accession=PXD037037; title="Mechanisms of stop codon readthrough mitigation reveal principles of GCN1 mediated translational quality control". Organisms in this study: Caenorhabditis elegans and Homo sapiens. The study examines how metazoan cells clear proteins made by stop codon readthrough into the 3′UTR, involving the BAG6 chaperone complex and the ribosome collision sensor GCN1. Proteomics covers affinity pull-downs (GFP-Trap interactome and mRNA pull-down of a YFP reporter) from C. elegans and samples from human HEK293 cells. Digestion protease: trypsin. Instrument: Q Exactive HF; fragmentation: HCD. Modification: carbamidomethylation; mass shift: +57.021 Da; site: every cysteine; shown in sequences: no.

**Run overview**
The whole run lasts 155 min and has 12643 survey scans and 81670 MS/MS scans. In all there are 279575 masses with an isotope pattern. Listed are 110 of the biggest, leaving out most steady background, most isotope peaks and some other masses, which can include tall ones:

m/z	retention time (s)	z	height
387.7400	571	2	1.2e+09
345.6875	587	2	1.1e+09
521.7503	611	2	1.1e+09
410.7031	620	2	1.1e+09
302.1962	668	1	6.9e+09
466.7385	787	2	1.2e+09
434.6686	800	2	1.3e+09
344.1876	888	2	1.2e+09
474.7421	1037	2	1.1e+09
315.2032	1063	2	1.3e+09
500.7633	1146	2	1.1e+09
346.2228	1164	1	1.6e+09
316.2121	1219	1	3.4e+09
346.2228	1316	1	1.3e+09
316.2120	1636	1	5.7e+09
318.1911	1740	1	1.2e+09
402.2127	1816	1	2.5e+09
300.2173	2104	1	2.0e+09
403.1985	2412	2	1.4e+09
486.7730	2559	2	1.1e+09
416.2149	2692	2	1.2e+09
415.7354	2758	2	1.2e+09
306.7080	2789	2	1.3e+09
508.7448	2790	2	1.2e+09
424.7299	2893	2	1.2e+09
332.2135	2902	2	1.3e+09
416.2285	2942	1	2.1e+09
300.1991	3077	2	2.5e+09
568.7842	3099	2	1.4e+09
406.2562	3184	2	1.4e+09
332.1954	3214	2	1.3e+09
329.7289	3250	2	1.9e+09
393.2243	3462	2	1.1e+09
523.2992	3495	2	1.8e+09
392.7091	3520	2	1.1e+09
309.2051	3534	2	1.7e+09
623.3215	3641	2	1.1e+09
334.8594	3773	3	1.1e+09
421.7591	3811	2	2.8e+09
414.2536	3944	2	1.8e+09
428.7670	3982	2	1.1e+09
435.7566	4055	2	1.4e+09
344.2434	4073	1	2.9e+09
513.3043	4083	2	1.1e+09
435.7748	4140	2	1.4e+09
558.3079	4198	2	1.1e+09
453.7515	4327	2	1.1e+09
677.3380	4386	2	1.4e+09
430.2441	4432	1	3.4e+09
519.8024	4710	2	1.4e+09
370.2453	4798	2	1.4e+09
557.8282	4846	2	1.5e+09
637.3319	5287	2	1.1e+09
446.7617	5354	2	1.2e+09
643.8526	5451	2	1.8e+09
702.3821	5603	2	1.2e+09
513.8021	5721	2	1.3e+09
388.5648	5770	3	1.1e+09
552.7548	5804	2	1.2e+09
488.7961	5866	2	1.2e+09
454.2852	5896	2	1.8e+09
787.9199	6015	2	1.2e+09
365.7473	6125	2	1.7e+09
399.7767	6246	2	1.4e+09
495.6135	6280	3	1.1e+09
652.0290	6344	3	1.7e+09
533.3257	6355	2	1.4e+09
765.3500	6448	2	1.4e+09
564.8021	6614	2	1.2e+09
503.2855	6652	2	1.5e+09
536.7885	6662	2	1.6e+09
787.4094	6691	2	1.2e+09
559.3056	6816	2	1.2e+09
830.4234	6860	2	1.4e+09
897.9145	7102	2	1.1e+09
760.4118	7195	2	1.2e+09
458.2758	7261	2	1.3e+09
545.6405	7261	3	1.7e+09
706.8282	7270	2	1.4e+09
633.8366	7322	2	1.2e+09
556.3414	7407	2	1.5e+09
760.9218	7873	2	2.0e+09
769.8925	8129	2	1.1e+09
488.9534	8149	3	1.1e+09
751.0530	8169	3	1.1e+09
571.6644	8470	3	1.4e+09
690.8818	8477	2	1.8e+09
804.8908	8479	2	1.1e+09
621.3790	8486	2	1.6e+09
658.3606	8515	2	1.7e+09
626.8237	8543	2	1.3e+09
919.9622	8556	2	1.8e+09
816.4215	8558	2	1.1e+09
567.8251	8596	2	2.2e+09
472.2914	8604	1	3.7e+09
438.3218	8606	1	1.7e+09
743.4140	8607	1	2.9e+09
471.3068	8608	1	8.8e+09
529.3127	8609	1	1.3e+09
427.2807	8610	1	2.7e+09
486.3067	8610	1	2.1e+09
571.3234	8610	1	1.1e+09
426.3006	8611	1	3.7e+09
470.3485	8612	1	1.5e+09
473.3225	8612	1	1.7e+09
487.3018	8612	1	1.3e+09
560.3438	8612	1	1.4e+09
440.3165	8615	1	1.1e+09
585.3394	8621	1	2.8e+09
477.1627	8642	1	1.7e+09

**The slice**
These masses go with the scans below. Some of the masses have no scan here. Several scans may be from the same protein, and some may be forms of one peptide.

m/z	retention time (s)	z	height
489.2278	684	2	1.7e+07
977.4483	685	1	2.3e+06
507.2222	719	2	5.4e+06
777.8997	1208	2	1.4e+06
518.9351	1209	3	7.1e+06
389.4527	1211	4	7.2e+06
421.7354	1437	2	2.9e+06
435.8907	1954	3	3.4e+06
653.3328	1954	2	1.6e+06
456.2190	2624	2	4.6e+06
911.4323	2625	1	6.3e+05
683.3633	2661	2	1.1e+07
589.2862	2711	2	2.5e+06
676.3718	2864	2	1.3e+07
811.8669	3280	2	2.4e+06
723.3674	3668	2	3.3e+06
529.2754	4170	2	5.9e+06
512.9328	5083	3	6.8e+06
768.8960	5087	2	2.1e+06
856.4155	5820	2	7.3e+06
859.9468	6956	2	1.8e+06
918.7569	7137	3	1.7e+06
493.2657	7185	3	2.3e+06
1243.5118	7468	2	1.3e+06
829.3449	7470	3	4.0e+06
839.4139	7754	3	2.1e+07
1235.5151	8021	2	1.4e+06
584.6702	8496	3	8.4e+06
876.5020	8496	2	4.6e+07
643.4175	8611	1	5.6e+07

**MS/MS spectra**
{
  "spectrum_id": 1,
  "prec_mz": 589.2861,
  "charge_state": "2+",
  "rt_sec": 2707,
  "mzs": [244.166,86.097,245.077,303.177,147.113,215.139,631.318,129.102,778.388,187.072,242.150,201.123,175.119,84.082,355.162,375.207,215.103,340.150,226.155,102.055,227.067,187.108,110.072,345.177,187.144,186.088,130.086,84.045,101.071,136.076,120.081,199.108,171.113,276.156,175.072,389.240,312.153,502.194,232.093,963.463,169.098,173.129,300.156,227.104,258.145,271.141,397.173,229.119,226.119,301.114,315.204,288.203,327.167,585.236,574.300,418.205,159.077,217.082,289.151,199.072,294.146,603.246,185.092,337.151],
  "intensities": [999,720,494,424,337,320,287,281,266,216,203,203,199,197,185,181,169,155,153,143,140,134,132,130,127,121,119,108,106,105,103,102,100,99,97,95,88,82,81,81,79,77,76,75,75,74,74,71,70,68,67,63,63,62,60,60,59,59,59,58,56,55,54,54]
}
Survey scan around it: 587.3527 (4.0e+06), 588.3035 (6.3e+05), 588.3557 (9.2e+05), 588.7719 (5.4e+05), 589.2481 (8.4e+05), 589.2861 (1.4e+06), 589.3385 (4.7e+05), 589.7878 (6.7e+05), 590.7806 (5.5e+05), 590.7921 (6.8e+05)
First choice: VDGQFGGVDQR (high)
Ion assignments: 84.05 -> Q-NH3 immonium, 101.07 -> Q immonium, 120.08 -> F immonium, 175.12 -> y1, 187.11 -> a2, 215.10 -> b2, 303.18 -> y2, 418.21 -> y3, 574.30 -> y5, 631.32 -> y6, 778.39 -> y7, 963.46 -> y9

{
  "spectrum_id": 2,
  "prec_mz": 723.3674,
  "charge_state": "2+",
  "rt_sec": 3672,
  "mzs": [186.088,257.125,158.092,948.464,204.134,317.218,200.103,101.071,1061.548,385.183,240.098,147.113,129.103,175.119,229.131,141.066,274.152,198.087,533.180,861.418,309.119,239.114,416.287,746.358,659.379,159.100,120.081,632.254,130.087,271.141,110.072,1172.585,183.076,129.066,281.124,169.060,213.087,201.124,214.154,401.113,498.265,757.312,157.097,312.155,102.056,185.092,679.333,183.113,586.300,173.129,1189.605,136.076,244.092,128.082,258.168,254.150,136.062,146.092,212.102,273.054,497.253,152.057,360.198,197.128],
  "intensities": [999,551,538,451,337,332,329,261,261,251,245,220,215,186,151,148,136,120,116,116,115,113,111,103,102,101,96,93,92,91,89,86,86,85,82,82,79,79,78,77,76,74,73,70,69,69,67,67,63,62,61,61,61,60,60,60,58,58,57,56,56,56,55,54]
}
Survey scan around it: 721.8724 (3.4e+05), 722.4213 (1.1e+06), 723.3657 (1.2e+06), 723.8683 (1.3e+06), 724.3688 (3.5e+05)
First choice: NAAQISSDNEVLGK (high)
Ion assignments: 101.07 -> Q immonium, 102.06 -> E immonium, 129.10 -> y1-H2O, 130.09 -> y1-NH3, 147.11 -> y1, 158.09 -> a2, 169.06 -> b2-NH3, 173.13 -> int(IS-CO), 183.11 -> int(IS-H2O), 186.09 -> b2, 200.10 -> int(AQ), 201.12 -> int(IS), 204.13 -> y2, 229.13 -> a3, 239.11 -> b3-H2O, 240.10 -> b3-NH3, 244.09 -> int(NE), 257.13 -> b3, 271.14 -> int(AAQ), 317.22 -> y3, 385.18 -> b4, 416.29 -> y4, 498.27 -> b5, 586.30 -> y11-H2O 2+, 659.38 -> y6, 948.46 -> y9, 1061.55 -> y10, 1172.59 -> y11-NH3, 1189.61 -> y11

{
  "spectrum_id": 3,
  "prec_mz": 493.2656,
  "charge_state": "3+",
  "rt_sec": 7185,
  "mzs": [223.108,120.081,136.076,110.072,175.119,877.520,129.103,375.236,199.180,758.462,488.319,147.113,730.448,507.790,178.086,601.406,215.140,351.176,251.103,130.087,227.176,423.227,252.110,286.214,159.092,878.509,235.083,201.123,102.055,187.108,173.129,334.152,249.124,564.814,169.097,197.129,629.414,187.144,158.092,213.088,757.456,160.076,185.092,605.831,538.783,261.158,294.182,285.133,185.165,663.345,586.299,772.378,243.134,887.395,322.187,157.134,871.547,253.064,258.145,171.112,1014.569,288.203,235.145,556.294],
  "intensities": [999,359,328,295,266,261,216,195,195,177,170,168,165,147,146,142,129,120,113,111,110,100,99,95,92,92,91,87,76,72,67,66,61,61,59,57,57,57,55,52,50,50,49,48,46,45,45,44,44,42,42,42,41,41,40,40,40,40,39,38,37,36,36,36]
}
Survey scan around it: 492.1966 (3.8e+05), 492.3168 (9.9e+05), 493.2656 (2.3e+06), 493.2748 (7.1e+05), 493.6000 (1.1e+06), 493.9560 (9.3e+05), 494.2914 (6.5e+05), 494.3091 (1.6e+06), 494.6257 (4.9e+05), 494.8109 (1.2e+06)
First choice: SYVNHFELISLR (high)
Ion assignments: 102.06 -> E immonium, 110.07 -> H immonium, 120.08 -> F immonium, 136.08 -> Y immonium, 158.09 -> y1-NH3, 173.13 -> int(IS-CO), 175.12 -> y1, 199.18 -> int(LI-CO), 201.12 -> int(IS), 215.14 -> int(EL-CO), 223.11 -> a2, 227.18 -> int(LI), 243.13 -> int(EL), 251.10 -> b2, 252.11 -> int(NH), 285.13 -> int(HF), 288.20 -> y2, 351.18 -> int(VNH), 375.24 -> y3, 488.32 -> y4, 507.79 -> y8 2+, 556.29 -> y9-NH3 2+, 564.81 -> y9 2+, 601.41 -> y5, 605.83 -> y10-NH3 2+, 730.45 -> y6, 877.52 -> y7, 1014.57 -> y8

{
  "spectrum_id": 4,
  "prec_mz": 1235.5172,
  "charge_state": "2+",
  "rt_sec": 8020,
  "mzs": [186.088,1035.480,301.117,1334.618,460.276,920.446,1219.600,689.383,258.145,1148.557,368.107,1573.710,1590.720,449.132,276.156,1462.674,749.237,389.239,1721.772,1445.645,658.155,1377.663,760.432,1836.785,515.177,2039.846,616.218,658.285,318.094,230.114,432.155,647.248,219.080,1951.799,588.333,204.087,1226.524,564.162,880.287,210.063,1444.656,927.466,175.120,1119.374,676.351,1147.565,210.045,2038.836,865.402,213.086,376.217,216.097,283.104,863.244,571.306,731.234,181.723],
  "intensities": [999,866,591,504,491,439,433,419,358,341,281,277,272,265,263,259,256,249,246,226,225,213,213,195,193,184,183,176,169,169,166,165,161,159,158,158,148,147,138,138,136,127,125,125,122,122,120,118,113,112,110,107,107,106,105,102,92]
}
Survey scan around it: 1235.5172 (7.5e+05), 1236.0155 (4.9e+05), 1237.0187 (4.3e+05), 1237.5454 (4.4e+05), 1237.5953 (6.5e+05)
First choice: NADMSDDMQQDAIDCATQALEK (high)
Ion assignments: 186.09 -> b2, 219.08 -> int(MS), 230.11 -> int(TQ), 258.15 -> y2-H2O, 276.16 -> y2, 283.10 -> b3-H2O, 301.12 -> b3, 318.09 -> int(SDD), 389.24 -> y3, 432.16 -> b4, 449.13 -> int(DMSD), 460.28 -> y4, 571.31 -> y5-NH3, 588.33 -> y5, 689.38 -> y6, 731.23 -> b7-H2O, 749.24 -> b7, 760.43 -> y7, 863.24 -> b8-NH3, 880.29 -> b8, 920.45 -> y8, 1035.48 -> y9, 1119.37 -> b10-NH3, 1148.56 -> y10, 1219.60 -> y11, 1226.52 -> precursor-H2O 2+, 1334.62 -> y12, 1444.66 -> y13-H2O, 1445.65 -> y13-NH3, 1462.67 -> y13, 1573.71 -> y14-NH3, 1590.72 -> y14, 1721.77 -> y15, 1836.79 -> y16, 1951.80 -> y17, 2038.84 -> y18, 2039.85 -> y18 iso1

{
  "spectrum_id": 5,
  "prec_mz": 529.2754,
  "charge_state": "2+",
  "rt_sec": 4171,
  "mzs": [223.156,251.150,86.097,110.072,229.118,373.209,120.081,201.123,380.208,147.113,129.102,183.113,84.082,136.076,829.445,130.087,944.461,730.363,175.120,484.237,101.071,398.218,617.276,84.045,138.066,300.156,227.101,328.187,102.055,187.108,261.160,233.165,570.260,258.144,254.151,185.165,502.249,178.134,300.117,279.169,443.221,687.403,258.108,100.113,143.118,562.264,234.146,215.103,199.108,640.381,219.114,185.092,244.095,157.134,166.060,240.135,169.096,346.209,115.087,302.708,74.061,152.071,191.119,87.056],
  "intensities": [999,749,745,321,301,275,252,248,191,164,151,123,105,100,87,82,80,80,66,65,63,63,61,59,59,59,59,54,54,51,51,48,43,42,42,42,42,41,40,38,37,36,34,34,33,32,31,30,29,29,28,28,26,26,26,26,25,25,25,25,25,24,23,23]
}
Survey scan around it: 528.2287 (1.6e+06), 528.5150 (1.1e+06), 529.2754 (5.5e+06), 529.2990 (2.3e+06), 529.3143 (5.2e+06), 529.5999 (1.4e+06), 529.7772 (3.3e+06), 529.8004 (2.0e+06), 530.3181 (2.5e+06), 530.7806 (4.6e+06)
First choice: IDVLDEPEK (high)
Ion assignments: 84.05 -> E-H2O immonium, 84.08 -> K-NH3 immonium, 86.10 -> L/I immonium, 102.06 -> E immonium, 129.10 -> y1-H2O, 130.09 -> y1-NH3, 147.11 -> y1, 201.12 -> a2, 229.12 -> b2, 258.14 -> y2-H2O, 328.19 -> b3, 373.21 -> y3, 484.24 -> y4-H2O, 502.25 -> y4, 617.28 -> y5, 730.36 -> y6, 944.46 -> y8

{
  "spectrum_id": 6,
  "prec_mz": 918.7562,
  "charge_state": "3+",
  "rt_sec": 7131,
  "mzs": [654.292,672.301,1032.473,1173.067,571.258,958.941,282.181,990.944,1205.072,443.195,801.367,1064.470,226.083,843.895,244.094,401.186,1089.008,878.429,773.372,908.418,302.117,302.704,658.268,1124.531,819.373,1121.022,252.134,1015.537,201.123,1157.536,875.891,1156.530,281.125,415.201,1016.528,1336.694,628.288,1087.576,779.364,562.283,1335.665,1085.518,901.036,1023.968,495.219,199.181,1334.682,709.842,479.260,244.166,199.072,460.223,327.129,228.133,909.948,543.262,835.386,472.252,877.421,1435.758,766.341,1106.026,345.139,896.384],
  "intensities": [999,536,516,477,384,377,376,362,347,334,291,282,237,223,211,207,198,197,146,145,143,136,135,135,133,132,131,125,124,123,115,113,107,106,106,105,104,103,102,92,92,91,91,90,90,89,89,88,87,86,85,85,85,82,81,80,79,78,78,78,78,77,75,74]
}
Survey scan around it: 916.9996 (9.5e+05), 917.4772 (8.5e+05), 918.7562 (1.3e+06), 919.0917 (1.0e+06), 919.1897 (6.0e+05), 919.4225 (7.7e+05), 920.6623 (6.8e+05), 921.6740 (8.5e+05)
First choice: ENTPALFTEM[Oxidation]GELNNEEWRETAR picked at isotope +1 (medium); ENTPALFTEMGELNNEEW[Oxidation]RETAR picked at isotope +1 (very low)
The site of the modification is ambiguous.
Ion assignments for the first candidate: 226.08 -> b2-H2O, 244.09 -> b2, 327.13 -> b3-H2O, 345.14 -> b3, 495.22 -> b5-H2O, 773.37 -> b7, 843.90 -> y14-CH4SO 2+, 875.89 -> y14 2+, 958.94 -> y16-CH4SO 2+, 990.94 -> y16 2+, 1032.47 -> y17-CH4SO 2+, 1064.47 -> y17 2+, 1089.01 -> y18-CH4SO 2+, 1121.02 -> y18 2+, 1124.53 -> y19-CH4SO 2+, 1156.53 -> y19 2+, 1205.07 -> y20 2+

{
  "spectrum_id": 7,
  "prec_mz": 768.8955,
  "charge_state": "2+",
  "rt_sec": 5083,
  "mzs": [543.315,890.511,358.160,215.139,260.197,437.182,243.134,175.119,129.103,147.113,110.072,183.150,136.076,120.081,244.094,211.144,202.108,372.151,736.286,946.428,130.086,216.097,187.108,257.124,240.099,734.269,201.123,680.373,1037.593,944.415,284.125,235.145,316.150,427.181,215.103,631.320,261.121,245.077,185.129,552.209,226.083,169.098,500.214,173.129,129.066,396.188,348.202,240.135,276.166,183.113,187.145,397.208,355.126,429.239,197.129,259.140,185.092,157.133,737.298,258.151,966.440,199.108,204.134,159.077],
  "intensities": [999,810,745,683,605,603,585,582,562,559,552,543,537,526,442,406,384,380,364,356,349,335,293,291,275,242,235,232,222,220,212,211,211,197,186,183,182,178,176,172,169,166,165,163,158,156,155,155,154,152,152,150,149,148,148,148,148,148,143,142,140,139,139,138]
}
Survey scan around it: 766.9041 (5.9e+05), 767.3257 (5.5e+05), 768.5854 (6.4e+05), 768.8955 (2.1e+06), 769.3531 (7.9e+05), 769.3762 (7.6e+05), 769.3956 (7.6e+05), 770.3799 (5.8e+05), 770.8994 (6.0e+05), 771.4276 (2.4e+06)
First choice: NEQQFPLHPADLK (high)
Ion assignments: 110.07 -> H immonium, 120.08 -> F immonium, 129.10 -> y1-H2O, 130.09 -> y1-NH3, 147.11 -> y1, 216.10 -> a2, 226.08 -> b2-H2O, 244.09 -> b2, 260.20 -> y2, 284.13 -> int(PAD), 348.20 -> int(PLH), 355.13 -> b3-NH3, 372.15 -> b3, 397.21 -> int(PADL), 429.24 -> y4-NH3, 500.21 -> b4, 543.32 -> y5, 631.32 -> int(PLHPAD), 680.37 -> y6, 890.51 -> y8

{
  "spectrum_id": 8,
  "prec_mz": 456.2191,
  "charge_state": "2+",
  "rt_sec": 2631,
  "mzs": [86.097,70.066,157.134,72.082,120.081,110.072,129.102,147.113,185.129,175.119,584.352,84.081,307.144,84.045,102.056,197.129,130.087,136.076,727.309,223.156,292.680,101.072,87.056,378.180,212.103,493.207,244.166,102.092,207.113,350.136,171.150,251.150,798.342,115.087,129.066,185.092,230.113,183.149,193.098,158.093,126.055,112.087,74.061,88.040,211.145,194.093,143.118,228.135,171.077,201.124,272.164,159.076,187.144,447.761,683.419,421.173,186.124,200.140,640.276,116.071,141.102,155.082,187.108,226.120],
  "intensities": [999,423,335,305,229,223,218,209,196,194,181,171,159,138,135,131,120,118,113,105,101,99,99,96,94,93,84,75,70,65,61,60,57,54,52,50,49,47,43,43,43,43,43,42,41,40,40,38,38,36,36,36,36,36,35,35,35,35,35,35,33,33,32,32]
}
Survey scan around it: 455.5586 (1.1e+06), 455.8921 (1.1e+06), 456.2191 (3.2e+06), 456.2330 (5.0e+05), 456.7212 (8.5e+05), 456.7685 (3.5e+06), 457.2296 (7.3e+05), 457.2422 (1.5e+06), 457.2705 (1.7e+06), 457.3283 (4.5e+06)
First choice: LASFDACK (high)
Ion assignments: 84.08 -> K-NH3 immonium, 86.10 -> L/I immonium, 88.04 -> D immonium, 120.08 -> F immonium, 129.10 -> y1-H2O, 130.09 -> y1-NH3, 147.11 -> y1, 157.13 -> a2, 185.13 -> b2, 244.17 -> a3, 272.16 -> b3, 307.14 -> y2, 350.14 -> int(SFD), 378.18 -> y3, 421.17 -> int(ASFD), 493.21 -> y4, 640.28 -> y5, 727.31 -> y6, 798.34 -> y7

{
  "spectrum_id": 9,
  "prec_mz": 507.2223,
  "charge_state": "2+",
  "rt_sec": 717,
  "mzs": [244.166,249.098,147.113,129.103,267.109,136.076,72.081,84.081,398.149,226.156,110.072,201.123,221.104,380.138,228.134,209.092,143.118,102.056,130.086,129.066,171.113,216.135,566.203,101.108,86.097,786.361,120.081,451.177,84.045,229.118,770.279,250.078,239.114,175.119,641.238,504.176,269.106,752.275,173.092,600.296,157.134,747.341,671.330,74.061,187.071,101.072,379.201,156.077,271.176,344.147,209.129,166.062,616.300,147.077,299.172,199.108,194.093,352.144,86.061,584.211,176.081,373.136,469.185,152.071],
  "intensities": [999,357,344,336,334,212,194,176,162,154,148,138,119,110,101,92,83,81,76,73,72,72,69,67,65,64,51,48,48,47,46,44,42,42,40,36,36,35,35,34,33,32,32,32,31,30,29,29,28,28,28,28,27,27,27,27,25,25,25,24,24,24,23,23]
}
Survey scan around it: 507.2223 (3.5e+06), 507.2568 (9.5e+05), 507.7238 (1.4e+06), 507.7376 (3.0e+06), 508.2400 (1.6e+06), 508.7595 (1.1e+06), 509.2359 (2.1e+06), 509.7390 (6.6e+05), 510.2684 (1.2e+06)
First choice: EHMADADPK (high)
Ion assignments: 84.05 -> E-H2O immonium, 84.08 -> K-NH3 immonium, 101.11 -> K immonium, 102.06 -> a1, 110.07 -> H immonium, 129.10 -> y1-H2O, 130.09 -> y1-NH3, 147.11 -> y1, 187.07 -> int(AD), 226.16 -> y2-H2O, 239.11 -> a2, 244.17 -> y2, 249.10 -> b2-H2O, 267.11 -> b2, 269.11 -> int(HM), 373.14 -> int(ADAD), 380.14 -> b3-H2O, 398.15 -> b3, 451.18 -> b4-H2O, 469.19 -> b4, 566.20 -> b5-H2O, 584.21 -> b5, 616.30 -> y6, 747.34 -> y7, 752.28 -> b7-H2O, 770.28 -> b7
Likely also present: VEDAGAGHMK, 2+, precursor 507.74. Ions: 229.12 -> b2, 344.15 -> b3, 600.30 -> y6, 671.33 -> y7, 786.36 -> y8

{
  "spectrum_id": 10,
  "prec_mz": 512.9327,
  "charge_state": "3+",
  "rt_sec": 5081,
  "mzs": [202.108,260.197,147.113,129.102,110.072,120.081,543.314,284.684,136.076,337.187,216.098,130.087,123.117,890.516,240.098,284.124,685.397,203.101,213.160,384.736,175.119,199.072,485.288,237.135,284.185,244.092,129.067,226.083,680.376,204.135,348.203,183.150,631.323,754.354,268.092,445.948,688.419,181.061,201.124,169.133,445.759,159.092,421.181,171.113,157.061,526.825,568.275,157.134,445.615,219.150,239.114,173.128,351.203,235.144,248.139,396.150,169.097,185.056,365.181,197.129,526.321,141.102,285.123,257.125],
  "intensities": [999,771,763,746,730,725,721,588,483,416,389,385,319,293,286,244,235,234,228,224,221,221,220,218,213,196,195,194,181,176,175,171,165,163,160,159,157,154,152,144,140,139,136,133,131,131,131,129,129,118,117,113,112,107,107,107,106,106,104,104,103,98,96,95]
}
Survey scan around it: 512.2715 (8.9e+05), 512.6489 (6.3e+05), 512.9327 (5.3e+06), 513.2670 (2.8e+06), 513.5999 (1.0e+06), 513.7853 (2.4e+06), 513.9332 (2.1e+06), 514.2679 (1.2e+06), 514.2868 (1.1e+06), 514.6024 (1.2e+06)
The same neutral mass as scan 7, in a different charge state and at about the same time. Recurring here: scan 7's b2, y1, y2, y5, y6 and y8.
First choice: NEQQFPLHPADLK (high)
Ion assignments: 110.07 -> H immonium, 120.08 -> F immonium, 129.10 -> y1-H2O, 130.09 -> y1-NH3, 147.11 -> y1, 216.10 -> a2, 226.08 -> b2-H2O, 244.09 -> b2, 260.20 -> y2, 284.12 -> int(PAD), 348.20 -> int(PLH), 421.18 -> int(HPAD), 445.76 -> y8 2+, 543.31 -> y5, 631.32 -> int(PLHPAD), 680.38 -> y6, 890.52 -> y8

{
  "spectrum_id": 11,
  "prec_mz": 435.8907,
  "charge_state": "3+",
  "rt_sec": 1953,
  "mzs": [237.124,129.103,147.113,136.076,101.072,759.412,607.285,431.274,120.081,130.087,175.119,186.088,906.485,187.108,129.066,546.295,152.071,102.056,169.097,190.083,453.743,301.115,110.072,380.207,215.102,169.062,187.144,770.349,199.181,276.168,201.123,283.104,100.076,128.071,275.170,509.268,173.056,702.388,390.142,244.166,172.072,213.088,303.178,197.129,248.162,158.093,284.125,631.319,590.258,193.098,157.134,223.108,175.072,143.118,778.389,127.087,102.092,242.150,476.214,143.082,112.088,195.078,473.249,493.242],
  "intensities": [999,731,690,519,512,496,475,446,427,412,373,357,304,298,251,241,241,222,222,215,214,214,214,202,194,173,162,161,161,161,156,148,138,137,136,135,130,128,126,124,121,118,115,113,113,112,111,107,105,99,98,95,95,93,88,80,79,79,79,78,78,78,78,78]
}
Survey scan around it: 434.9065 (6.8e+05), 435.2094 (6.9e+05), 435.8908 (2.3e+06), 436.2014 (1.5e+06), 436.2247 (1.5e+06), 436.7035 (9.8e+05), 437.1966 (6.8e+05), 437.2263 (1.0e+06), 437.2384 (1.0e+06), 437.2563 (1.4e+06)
Relative to scan 1, this peptide measures about 128.09 Da heavier. Recurring here: scan 1's b2. Moved by the same mass: that scan's y2 to 431.27 (y3 here), y3 to 546.30 (y4 here), y5 to 702.39 (y6 here), y6 to 759.41 (y7 here), y7 to 906.49 (y8 here).
First choice: VDGQFGGVDQRK (high)
Ion assignments: 101.07 -> Q immonium, 112.09 -> R-NH3 immonium, 120.08 -> F immonium, 129.10 -> y1-H2O, 130.09 -> y1-NH3, 147.11 -> y1, 187.11 -> a2, 215.10 -> b2, 301.12 -> int(DGQ), 380.21 -> y7 2+, 431.27 -> y3, 453.74 -> y8 2+, 546.30 -> y4, 702.39 -> y6, 759.41 -> y7, 906.49 -> y8

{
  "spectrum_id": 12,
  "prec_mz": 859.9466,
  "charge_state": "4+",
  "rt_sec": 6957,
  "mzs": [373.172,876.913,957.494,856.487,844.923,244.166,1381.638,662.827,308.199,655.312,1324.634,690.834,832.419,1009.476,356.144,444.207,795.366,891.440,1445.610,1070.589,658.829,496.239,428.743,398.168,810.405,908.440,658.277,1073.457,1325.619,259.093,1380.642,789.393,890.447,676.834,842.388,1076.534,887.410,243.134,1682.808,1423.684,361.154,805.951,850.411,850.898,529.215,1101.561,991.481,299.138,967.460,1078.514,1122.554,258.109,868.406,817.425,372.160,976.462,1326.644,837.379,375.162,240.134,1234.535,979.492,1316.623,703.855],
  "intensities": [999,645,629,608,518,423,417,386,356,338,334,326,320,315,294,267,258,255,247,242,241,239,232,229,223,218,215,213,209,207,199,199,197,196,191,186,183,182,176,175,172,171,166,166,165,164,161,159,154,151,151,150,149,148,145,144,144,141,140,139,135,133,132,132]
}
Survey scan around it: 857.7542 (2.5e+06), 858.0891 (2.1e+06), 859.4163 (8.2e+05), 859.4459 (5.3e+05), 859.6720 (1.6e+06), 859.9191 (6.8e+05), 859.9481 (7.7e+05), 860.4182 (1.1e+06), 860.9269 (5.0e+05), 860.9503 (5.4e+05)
First choice: IEEKPEGPVTSQTAGAPSGSSNQLTLPTVESVPK picked at isotope +1 (very low)
Ion assignments: 243.13 -> b2, 244.17 -> y2, 428.74 -> y8 2+, 789.39 -> b16-H2O 2+, 856.49 -> y8, 890.45 -> b18 2+, 979.49 -> b9, 1070.59 -> y10

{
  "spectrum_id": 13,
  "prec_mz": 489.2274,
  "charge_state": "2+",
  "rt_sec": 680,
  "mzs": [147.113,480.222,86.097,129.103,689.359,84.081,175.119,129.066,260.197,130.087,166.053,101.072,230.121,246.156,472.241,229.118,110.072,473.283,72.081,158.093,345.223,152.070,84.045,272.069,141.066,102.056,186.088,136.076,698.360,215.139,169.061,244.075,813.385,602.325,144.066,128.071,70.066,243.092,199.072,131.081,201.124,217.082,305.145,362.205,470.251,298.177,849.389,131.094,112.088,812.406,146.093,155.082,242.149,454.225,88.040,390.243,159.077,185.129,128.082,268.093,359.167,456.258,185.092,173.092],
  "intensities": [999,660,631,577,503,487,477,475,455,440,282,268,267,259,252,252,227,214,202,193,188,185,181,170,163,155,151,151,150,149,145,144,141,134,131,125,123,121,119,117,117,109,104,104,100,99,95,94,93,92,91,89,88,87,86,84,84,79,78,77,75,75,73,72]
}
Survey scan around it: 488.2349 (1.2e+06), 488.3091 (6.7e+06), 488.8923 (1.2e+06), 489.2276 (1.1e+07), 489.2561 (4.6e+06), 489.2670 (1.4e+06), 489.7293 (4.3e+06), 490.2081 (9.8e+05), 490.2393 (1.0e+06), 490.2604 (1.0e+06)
First choice: QCSEQVAR (high)
Ion assignments: 72.08 -> V immonium, 84.05 -> E-H2O immonium, 101.07 -> a1, 102.06 -> E immonium, 112.09 -> R-NH3 immonium, 158.09 -> y1-NH3, 175.12 -> y1, 246.16 -> y2, 272.07 -> b2-NH3, 345.22 -> y3, 456.26 -> y4-NH3, 473.28 -> y4, 480.22 -> precursor-H2O 2+, 602.33 -> y5, 689.36 -> y6, 849.39 -> y7

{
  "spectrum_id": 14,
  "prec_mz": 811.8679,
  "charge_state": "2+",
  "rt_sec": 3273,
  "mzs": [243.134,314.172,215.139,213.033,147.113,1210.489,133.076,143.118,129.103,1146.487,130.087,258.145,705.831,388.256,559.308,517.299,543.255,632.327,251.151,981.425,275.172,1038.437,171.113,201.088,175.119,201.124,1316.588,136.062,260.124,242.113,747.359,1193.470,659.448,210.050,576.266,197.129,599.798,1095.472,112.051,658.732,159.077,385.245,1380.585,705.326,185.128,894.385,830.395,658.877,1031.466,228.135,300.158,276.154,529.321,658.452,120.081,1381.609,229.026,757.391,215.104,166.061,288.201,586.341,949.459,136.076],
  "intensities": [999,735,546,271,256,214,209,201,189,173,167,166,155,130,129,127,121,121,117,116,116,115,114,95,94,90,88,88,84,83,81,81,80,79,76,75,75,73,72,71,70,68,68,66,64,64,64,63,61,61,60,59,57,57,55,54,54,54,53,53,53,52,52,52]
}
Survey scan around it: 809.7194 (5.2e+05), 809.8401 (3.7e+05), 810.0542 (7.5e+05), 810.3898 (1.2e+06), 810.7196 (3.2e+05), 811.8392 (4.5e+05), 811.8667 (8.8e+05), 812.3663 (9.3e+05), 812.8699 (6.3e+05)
First choice: IEAVDNSM[Oxidation]DDELQK (high)
Ion assignments: 129.10 -> y1-H2O, 130.09 -> y1-NH3, 143.12 -> int(AV-CO), 147.11 -> y1, 171.11 -> int(AV), 201.09 -> int(EA), 215.10 -> int(VD), 215.14 -> a2, 243.13 -> b2, 258.15 -> y2-NH3, 275.17 -> y2, 300.16 -> int(EAV), 314.17 -> b3, 388.26 -> y3, 517.30 -> y4, 632.33 -> y5, 747.36 -> y6, 830.40 -> y7-CH4SO, 894.39 -> y7, 981.43 -> y8, 1031.47 -> y9-CH4SO, 1095.47 -> y9, 1146.49 -> y10-CH4SO, 1193.47 -> y10-NH3, 1210.49 -> y10, 1380.59 -> y12

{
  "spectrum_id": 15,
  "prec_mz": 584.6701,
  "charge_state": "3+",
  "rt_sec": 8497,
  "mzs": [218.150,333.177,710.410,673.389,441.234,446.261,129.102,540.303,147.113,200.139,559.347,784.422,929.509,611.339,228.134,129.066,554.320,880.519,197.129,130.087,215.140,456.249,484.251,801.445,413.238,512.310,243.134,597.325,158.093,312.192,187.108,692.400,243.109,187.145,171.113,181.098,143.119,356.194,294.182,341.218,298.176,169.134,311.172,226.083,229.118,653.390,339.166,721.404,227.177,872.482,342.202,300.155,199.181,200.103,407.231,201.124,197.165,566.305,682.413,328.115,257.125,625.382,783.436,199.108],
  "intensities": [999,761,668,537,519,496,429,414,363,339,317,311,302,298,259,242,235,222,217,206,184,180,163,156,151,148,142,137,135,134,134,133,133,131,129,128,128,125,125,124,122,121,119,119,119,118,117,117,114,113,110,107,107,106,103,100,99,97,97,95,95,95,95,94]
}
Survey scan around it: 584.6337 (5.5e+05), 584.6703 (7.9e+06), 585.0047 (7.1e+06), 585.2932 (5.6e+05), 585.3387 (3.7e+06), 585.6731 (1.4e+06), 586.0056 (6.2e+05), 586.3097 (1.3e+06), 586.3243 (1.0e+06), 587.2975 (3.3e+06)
First choice: VPTLEIGIGAQNLIDAK (high)
Ion assignments: 129.07 -> int(GA), 129.10 -> y1-H2O, 130.09 -> y1-NH3, 143.12 -> int(IG-CO), 147.11 -> y1, 169.13 -> a2, 171.11 -> int(IG), 181.10 -> int(PT-H2O), 187.15 -> int(TL-CO), 197.13 -> b2, 199.11 -> int(PT), 199.18 -> int(LI-CO), 200.10 -> int(AQ), 200.14 -> y2-H2O, 201.12 -> y2-NH3, 215.14 -> int(TL), 218.15 -> y2, 227.18 -> int(LI), 228.13 -> int(NL), 229.12 -> int(ID), 243.11 -> int(QN), 243.13 -> int(LE), 257.13 -> int(GAQ), 294.18 -> int(PTL-H2O), 298.18 -> b3, 300.16 -> int(EIG), 312.19 -> int(PTL), 333.18 -> y3, 341.22 -> int(NLI), 342.20 -> int(LID), 356.19 -> int(QNL), 413.24 -> int(LEIG), 441.23 -> int(PTLE), 446.26 -> y4, 456.25 -> y9-H2O 2+, 512.31 -> a5, 540.30 -> b5, 554.32 -> int(PTLEI), 559.35 -> y5, 611.34 -> int(PTLEIG), 653.39 -> b6, 673.39 -> y6, 682.41 -> a7, 692.40 -> b7-H2O, 710.41 -> b7, 783.44 -> y7-H2O, 784.42 -> y7-NH3, 801.45 -> y7, 872.48 -> y8, 880.52 -> b9, 929.51 -> y9

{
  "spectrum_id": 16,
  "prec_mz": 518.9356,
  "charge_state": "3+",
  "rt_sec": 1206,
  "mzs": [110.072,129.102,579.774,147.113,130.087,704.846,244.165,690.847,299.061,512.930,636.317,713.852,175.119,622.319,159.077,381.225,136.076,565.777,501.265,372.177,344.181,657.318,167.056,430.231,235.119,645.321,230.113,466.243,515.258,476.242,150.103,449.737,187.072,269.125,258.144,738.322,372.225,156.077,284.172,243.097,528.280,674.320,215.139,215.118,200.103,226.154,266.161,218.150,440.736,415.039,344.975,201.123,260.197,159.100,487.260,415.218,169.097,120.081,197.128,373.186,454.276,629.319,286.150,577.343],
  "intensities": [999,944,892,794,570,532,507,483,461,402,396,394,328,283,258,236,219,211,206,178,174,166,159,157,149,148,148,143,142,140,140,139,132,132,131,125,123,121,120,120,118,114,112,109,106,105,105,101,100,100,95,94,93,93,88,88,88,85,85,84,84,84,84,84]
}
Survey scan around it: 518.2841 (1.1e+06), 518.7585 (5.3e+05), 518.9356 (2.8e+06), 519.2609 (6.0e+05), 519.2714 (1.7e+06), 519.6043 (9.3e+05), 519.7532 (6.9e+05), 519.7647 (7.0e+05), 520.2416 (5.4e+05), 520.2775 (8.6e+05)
First choice: ERIEESREELHK (high)
Ion assignments: 110.07 -> H immonium, 129.10 -> y1-H2O, 130.09 -> y1-NH3, 147.11 -> y1, 266.16 -> y2-H2O, 269.13 -> b2-NH3, 284.17 -> y2, 286.15 -> b2, 372.18 -> int(IEE), 373.19 -> int(ESR), 381.23 -> b3-H2O, 440.74 -> y7-H2O 2+, 449.74 -> y7 2+, 512.93 -> precursor-H2O 3+, 515.26 -> b8 2+, 528.28 -> b4, 579.77 -> b9 2+, 636.32 -> b10 2+, 657.32 -> b5, 704.85 -> b11 2+

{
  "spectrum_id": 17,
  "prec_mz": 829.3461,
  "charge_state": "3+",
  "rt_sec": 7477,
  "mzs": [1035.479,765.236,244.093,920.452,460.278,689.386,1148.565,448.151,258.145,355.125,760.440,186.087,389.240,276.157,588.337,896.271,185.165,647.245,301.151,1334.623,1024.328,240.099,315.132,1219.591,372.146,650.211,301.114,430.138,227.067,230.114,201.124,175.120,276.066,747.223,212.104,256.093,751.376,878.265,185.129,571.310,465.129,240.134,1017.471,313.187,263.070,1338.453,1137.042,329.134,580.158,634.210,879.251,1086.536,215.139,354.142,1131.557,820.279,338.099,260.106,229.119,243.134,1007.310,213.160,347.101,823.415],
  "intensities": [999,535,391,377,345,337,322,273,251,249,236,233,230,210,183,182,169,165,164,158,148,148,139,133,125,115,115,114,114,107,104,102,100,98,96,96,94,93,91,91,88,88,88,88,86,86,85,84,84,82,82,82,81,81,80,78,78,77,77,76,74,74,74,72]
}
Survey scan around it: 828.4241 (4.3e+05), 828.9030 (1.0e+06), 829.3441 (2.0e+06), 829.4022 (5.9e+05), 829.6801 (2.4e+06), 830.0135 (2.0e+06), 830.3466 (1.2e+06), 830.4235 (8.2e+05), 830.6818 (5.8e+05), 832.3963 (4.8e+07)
Compared with scan 4, the neutral mass is about 16.00 Da heavier. Shared peaks include scan 4's y4, y5, y6, y8, y9, y10, y11 and y12. Shifted by that mass: scan 4's b4 to 448.15, b7 to 765.24, b8 to 896.27.
First choice: NADM[Oxidation]SDDMQQDAIDCATQALEK (high)
Ion assignments: 185.13 -> int(AI), 186.09 -> b2, 201.12 -> int(ID-CO), 212.10 -> int(TQ-H2O), 215.14 -> int(LE-CO), 229.12 -> int(ID), 230.11 -> int(TQ), 243.13 -> int(LE), 244.09 -> int(QD), 258.15 -> y2-H2O, 260.11 -> int(MQ), 263.07 -> int(DM[Oxidation]), 276.07 -> int(DC), 276.16 -> y2, 301.11 -> b3, 301.15 -> int(ATQ), 313.19 -> int(QAL), 315.13 -> int(QDA), 347.10 -> int(DCA), 389.24 -> y3, 430.14 -> b4-H2O, 448.15 -> b4, 460.28 -> y4, 465.13 -> int(DM[Oxidation]SD), 571.31 -> y5-NH3, 588.34 -> y5, 650.21 -> b6, 689.39 -> y6, 747.22 -> b7-H2O, 765.24 -> b7, 878.27 -> b8-H2O, 879.25 -> b8-NH3, 896.27 -> b8, 920.45 -> y8, 1007.31 -> b9-NH3, 1017.47 -> y9-H2O, 1024.33 -> b9, 1035.48 -> y9, 1148.57 -> y10, 1219.59 -> y11, 1334.62 -> y12, 1338.45 -> b12

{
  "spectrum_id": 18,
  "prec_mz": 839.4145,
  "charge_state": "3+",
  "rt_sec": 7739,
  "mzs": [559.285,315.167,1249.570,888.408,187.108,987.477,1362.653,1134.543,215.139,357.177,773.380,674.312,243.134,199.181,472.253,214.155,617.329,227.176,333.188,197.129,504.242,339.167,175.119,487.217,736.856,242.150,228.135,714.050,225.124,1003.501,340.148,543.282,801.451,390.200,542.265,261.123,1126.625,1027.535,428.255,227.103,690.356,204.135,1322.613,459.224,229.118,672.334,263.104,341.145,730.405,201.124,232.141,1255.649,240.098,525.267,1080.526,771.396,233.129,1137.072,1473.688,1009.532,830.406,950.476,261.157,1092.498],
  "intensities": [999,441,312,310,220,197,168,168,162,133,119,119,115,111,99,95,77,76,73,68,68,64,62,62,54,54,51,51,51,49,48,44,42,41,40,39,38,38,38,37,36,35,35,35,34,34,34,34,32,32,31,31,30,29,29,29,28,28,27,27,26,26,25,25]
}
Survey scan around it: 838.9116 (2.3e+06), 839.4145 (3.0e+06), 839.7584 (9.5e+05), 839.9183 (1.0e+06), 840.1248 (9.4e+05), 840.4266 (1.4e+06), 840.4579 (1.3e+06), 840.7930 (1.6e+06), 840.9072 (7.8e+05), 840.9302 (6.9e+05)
First choice: EIIEADRTVVEQESDAILNGADK picked at isotope +1 (very low)
Ion assignments: 215.14 -> a2, 225.12 -> b2-H2O, 243.13 -> b2, 315.17 -> y3-H2O, 339.17 -> int(VEQ-H2O), 357.18 -> int(VEQ), 390.20 -> y4, 472.25 -> int(DRTV), 487.22 -> y5-NH3, 504.24 -> y5, 617.33 -> y6, 730.41 -> y7, 801.45 -> y8, 1003.50 -> y10, 1009.53 -> b9-H2O, 1027.54 -> b9, 1080.53 -> y20 2+, 1126.63 -> b10, 1137.07 -> y21 2+, 1255.65 -> b11

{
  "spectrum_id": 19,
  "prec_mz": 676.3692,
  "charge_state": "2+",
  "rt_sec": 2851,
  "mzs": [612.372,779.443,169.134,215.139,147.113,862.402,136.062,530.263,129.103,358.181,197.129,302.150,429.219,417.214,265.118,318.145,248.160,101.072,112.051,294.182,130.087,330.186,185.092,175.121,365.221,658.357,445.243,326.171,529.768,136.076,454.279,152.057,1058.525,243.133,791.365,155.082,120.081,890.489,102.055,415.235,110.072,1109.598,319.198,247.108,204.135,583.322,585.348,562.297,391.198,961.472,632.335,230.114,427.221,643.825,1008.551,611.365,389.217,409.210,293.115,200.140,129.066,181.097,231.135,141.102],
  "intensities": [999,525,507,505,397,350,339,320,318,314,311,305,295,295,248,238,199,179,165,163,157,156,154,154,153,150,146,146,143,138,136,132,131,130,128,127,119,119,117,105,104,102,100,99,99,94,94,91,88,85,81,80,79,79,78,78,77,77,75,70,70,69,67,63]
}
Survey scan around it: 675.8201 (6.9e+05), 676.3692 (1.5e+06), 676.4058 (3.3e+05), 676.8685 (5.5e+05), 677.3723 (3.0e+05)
First choice: EITTQPVEHGLK (high)
Ion assignments: 101.07 -> Q immonium, 102.06 -> a1, 110.07 -> H immonium, 129.10 -> y1-H2O, 130.09 -> y1-NH3, 147.11 -> y1, 215.14 -> a2, 243.13 -> b2, 326.17 -> b3-H2O, 427.22 -> b4-H2O, 454.28 -> y4, 583.32 -> y5, 779.44 -> y7, 1008.55 -> y9, 1109.60 -> y10

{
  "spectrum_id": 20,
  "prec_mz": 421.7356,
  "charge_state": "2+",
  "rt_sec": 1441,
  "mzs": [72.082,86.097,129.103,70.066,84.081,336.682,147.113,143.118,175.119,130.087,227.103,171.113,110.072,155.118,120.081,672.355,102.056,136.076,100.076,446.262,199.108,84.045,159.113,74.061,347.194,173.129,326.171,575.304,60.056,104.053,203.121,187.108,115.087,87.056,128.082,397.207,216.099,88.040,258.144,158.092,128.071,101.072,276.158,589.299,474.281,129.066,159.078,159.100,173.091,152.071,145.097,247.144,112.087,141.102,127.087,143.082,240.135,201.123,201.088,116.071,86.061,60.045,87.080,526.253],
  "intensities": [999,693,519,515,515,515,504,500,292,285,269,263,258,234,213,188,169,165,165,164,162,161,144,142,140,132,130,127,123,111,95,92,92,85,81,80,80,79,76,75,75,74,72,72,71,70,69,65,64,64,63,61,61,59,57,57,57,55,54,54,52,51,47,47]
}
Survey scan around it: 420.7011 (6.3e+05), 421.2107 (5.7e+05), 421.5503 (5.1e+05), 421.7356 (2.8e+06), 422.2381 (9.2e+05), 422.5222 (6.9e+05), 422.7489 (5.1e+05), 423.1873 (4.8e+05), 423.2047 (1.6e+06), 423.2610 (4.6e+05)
First choice: unidentified

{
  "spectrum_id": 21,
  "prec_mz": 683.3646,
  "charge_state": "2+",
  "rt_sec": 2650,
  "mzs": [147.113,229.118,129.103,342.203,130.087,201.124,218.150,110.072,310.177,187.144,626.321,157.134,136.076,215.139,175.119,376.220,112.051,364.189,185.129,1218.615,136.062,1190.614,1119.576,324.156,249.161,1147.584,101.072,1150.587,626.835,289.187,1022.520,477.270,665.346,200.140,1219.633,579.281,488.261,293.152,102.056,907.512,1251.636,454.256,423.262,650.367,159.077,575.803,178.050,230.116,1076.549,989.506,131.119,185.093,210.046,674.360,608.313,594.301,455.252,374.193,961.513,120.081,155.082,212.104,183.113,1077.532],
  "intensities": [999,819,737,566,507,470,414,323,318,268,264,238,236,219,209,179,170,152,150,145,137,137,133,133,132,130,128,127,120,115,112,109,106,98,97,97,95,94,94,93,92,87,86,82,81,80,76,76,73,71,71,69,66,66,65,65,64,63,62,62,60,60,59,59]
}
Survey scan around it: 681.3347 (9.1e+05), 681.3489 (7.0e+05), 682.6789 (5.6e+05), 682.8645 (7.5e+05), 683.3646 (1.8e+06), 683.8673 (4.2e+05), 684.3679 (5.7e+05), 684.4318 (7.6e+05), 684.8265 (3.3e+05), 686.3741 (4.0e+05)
First choice: ITQDERFVSAAK picked at isotope +1 (high)
Ion assignments: 101.07 -> Q immonium, 102.06 -> E immonium, 120.08 -> F immonium, 129.10 -> y1-H2O, 130.09 -> y1-NH3, 147.11 -> y1, 159.08 -> int(SA), 187.14 -> a2, 200.14 -> y2-H2O, 201.12 -> y2-NH3, 212.10 -> int(TQ-H2O), 215.14 -> b2, 218.15 -> y2, 230.12 -> int(TQ), 289.19 -> y3, 376.22 -> y4, 454.26 -> y8 2+, 575.80 -> y10 2+, 626.32 -> y11 2+, 961.51 -> a8, 989.51 -> b8, 1022.52 -> y9, 1076.55 -> b9, 1119.58 -> a10, 1147.58 -> b10, 1150.59 -> y10, 1190.61 -> a11, 1218.62 -> b11, 1251.64 -> y11

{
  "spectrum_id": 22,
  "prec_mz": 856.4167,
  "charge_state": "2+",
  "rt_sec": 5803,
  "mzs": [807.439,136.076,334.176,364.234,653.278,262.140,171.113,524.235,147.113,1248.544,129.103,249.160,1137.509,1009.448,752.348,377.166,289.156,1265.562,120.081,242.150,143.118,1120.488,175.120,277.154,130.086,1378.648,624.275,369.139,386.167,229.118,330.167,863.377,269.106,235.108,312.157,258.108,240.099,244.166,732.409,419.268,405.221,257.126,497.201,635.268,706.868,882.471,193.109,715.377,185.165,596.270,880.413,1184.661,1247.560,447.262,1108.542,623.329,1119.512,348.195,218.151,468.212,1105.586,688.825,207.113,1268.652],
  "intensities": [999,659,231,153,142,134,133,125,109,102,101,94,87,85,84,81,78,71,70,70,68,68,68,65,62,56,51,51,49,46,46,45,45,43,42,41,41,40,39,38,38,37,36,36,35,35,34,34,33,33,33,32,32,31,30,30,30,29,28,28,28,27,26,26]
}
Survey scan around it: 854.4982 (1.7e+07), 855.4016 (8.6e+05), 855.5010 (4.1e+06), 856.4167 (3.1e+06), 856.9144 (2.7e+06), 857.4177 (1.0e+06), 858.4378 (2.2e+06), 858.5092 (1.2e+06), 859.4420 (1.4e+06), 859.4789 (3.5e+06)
First choice: VAYLQQEQVEFDDK (high)
Ion assignments: 120.08 -> F immonium, 129.10 -> y1-H2O, 130.09 -> y1-NH3, 136.08 -> Y immonium, 143.12 -> a2, 147.11 -> y1, 171.11 -> b2, 207.11 -> int(AY-CO), 229.12 -> int(VE), 235.11 -> int(AY), 240.10 -> int(QE-H2O), 242.15 -> int(LQ), 249.16 -> int(YL-CO), 257.13 -> int(QQ), 258.11 -> int(QE), 262.14 -> y2, 277.15 -> int(YL), 334.18 -> b3, 348.20 -> int(AYL), 377.17 -> y3, 386.17 -> int(QQE), 419.27 -> a4, 447.26 -> b4, 524.24 -> y4, 624.28 -> y10-H2O 2+, 635.27 -> y5-H2O, 653.28 -> y5, 752.35 -> y6, 863.38 -> y7-NH3, 880.41 -> y7, 1009.45 -> y8, 1120.49 -> y9-NH3, 1137.51 -> y9, 1247.56 -> y10-H2O, 1248.54 -> y10-NH3, 1265.56 -> y10, 1378.65 -> y11

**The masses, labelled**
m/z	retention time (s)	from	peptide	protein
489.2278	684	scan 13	QCSEQVAR	F14E5.2
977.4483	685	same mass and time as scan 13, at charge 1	QCSEQVAR	F14E5.2
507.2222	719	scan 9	EHMADADPK	F14E5.2
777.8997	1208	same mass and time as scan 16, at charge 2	ERIEESREELHK	arf-5
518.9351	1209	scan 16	ERIEESREELHK	arf-5
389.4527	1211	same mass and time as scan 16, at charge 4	ERIEESREELHK	arf-5
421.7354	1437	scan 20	unlabelled	-
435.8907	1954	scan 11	VDGQFGGVDQRK	yars-1
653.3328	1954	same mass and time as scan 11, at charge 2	VDGQFGGVDQRK	yars-1
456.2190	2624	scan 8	LASFDACK	F14E5.2
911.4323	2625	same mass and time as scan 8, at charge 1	LASFDACK	F14E5.2
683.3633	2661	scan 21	ITQDERFVSAAK picked at isotope +1	F14E5.2
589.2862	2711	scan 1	VDGQFGGVDQR	yars-1
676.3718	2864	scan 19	EITTQPVEHGLK	wago-4
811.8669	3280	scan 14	IEAVDNSM[Oxidation]DDELQK	F14E5.2
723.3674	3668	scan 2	NAAQISSDNEVLGK	wago-4
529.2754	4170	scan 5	IDVLDEPEK	yars-1
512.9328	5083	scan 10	NEQQFPLHPADLK	yars-1
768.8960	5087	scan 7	NEQQFPLHPADLK	yars-1
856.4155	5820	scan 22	VAYLQQEQVEFDDK	F14E5.2
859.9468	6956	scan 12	IEEKPEGPVTSQTAGAPSGSSNQLTLPTVESVPK picked at isotope +1 (only a guess)	abts-1, if the peptide is right
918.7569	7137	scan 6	ENTPALFTEM[Oxidation]GELNNEEWRETAR picked at isotope +1 (site uncertain)	abts-1
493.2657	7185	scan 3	SYVNHFELISLR	F14E5.2
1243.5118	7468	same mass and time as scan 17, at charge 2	NADM[Oxidation]SDDMQQDAIDCATQALEK	dlc-1
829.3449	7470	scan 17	NADM[Oxidation]SDDMQQDAIDCATQALEK	dlc-1
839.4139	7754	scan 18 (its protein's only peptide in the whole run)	EIIEADRTVVEQESDAILNGADK picked at isotope +1 (only a guess)	dph-5, if the peptide is right (rests on one peptide)
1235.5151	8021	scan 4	NADMSDDMQQDAIDCATQALEK	dlc-1
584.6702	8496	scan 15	VPTLEIGIGAQNLIDAK	eif-2beta
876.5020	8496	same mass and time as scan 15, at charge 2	VPTLEIGIGAQNLIDAK	eif-2beta
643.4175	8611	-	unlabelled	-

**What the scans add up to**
- Scans 1, 5, 7, 10 and 11: 4 peptides of Tyrosine--tRNA ligase (yars-1, G5ED95). These scans cover residues 190-201, 243-251 and 671-683 of its 722 residues.
- Scans 2 and 19: 2 peptides of Argonaute protein wago-4 (wago-4, O62275). These scans cover residues 325-336 and 465-478 of its 965 residues.
- Scans 3, 8, 9, 13, 14, 21 and 22: 7 peptides of Golgi apparatus protein 1 homolog (F14E5.2, Q19459). These scans cover residues 30-37, 87-98, 683-694, 754-776, 824-837 and 1014-1021 of its 1149 residues.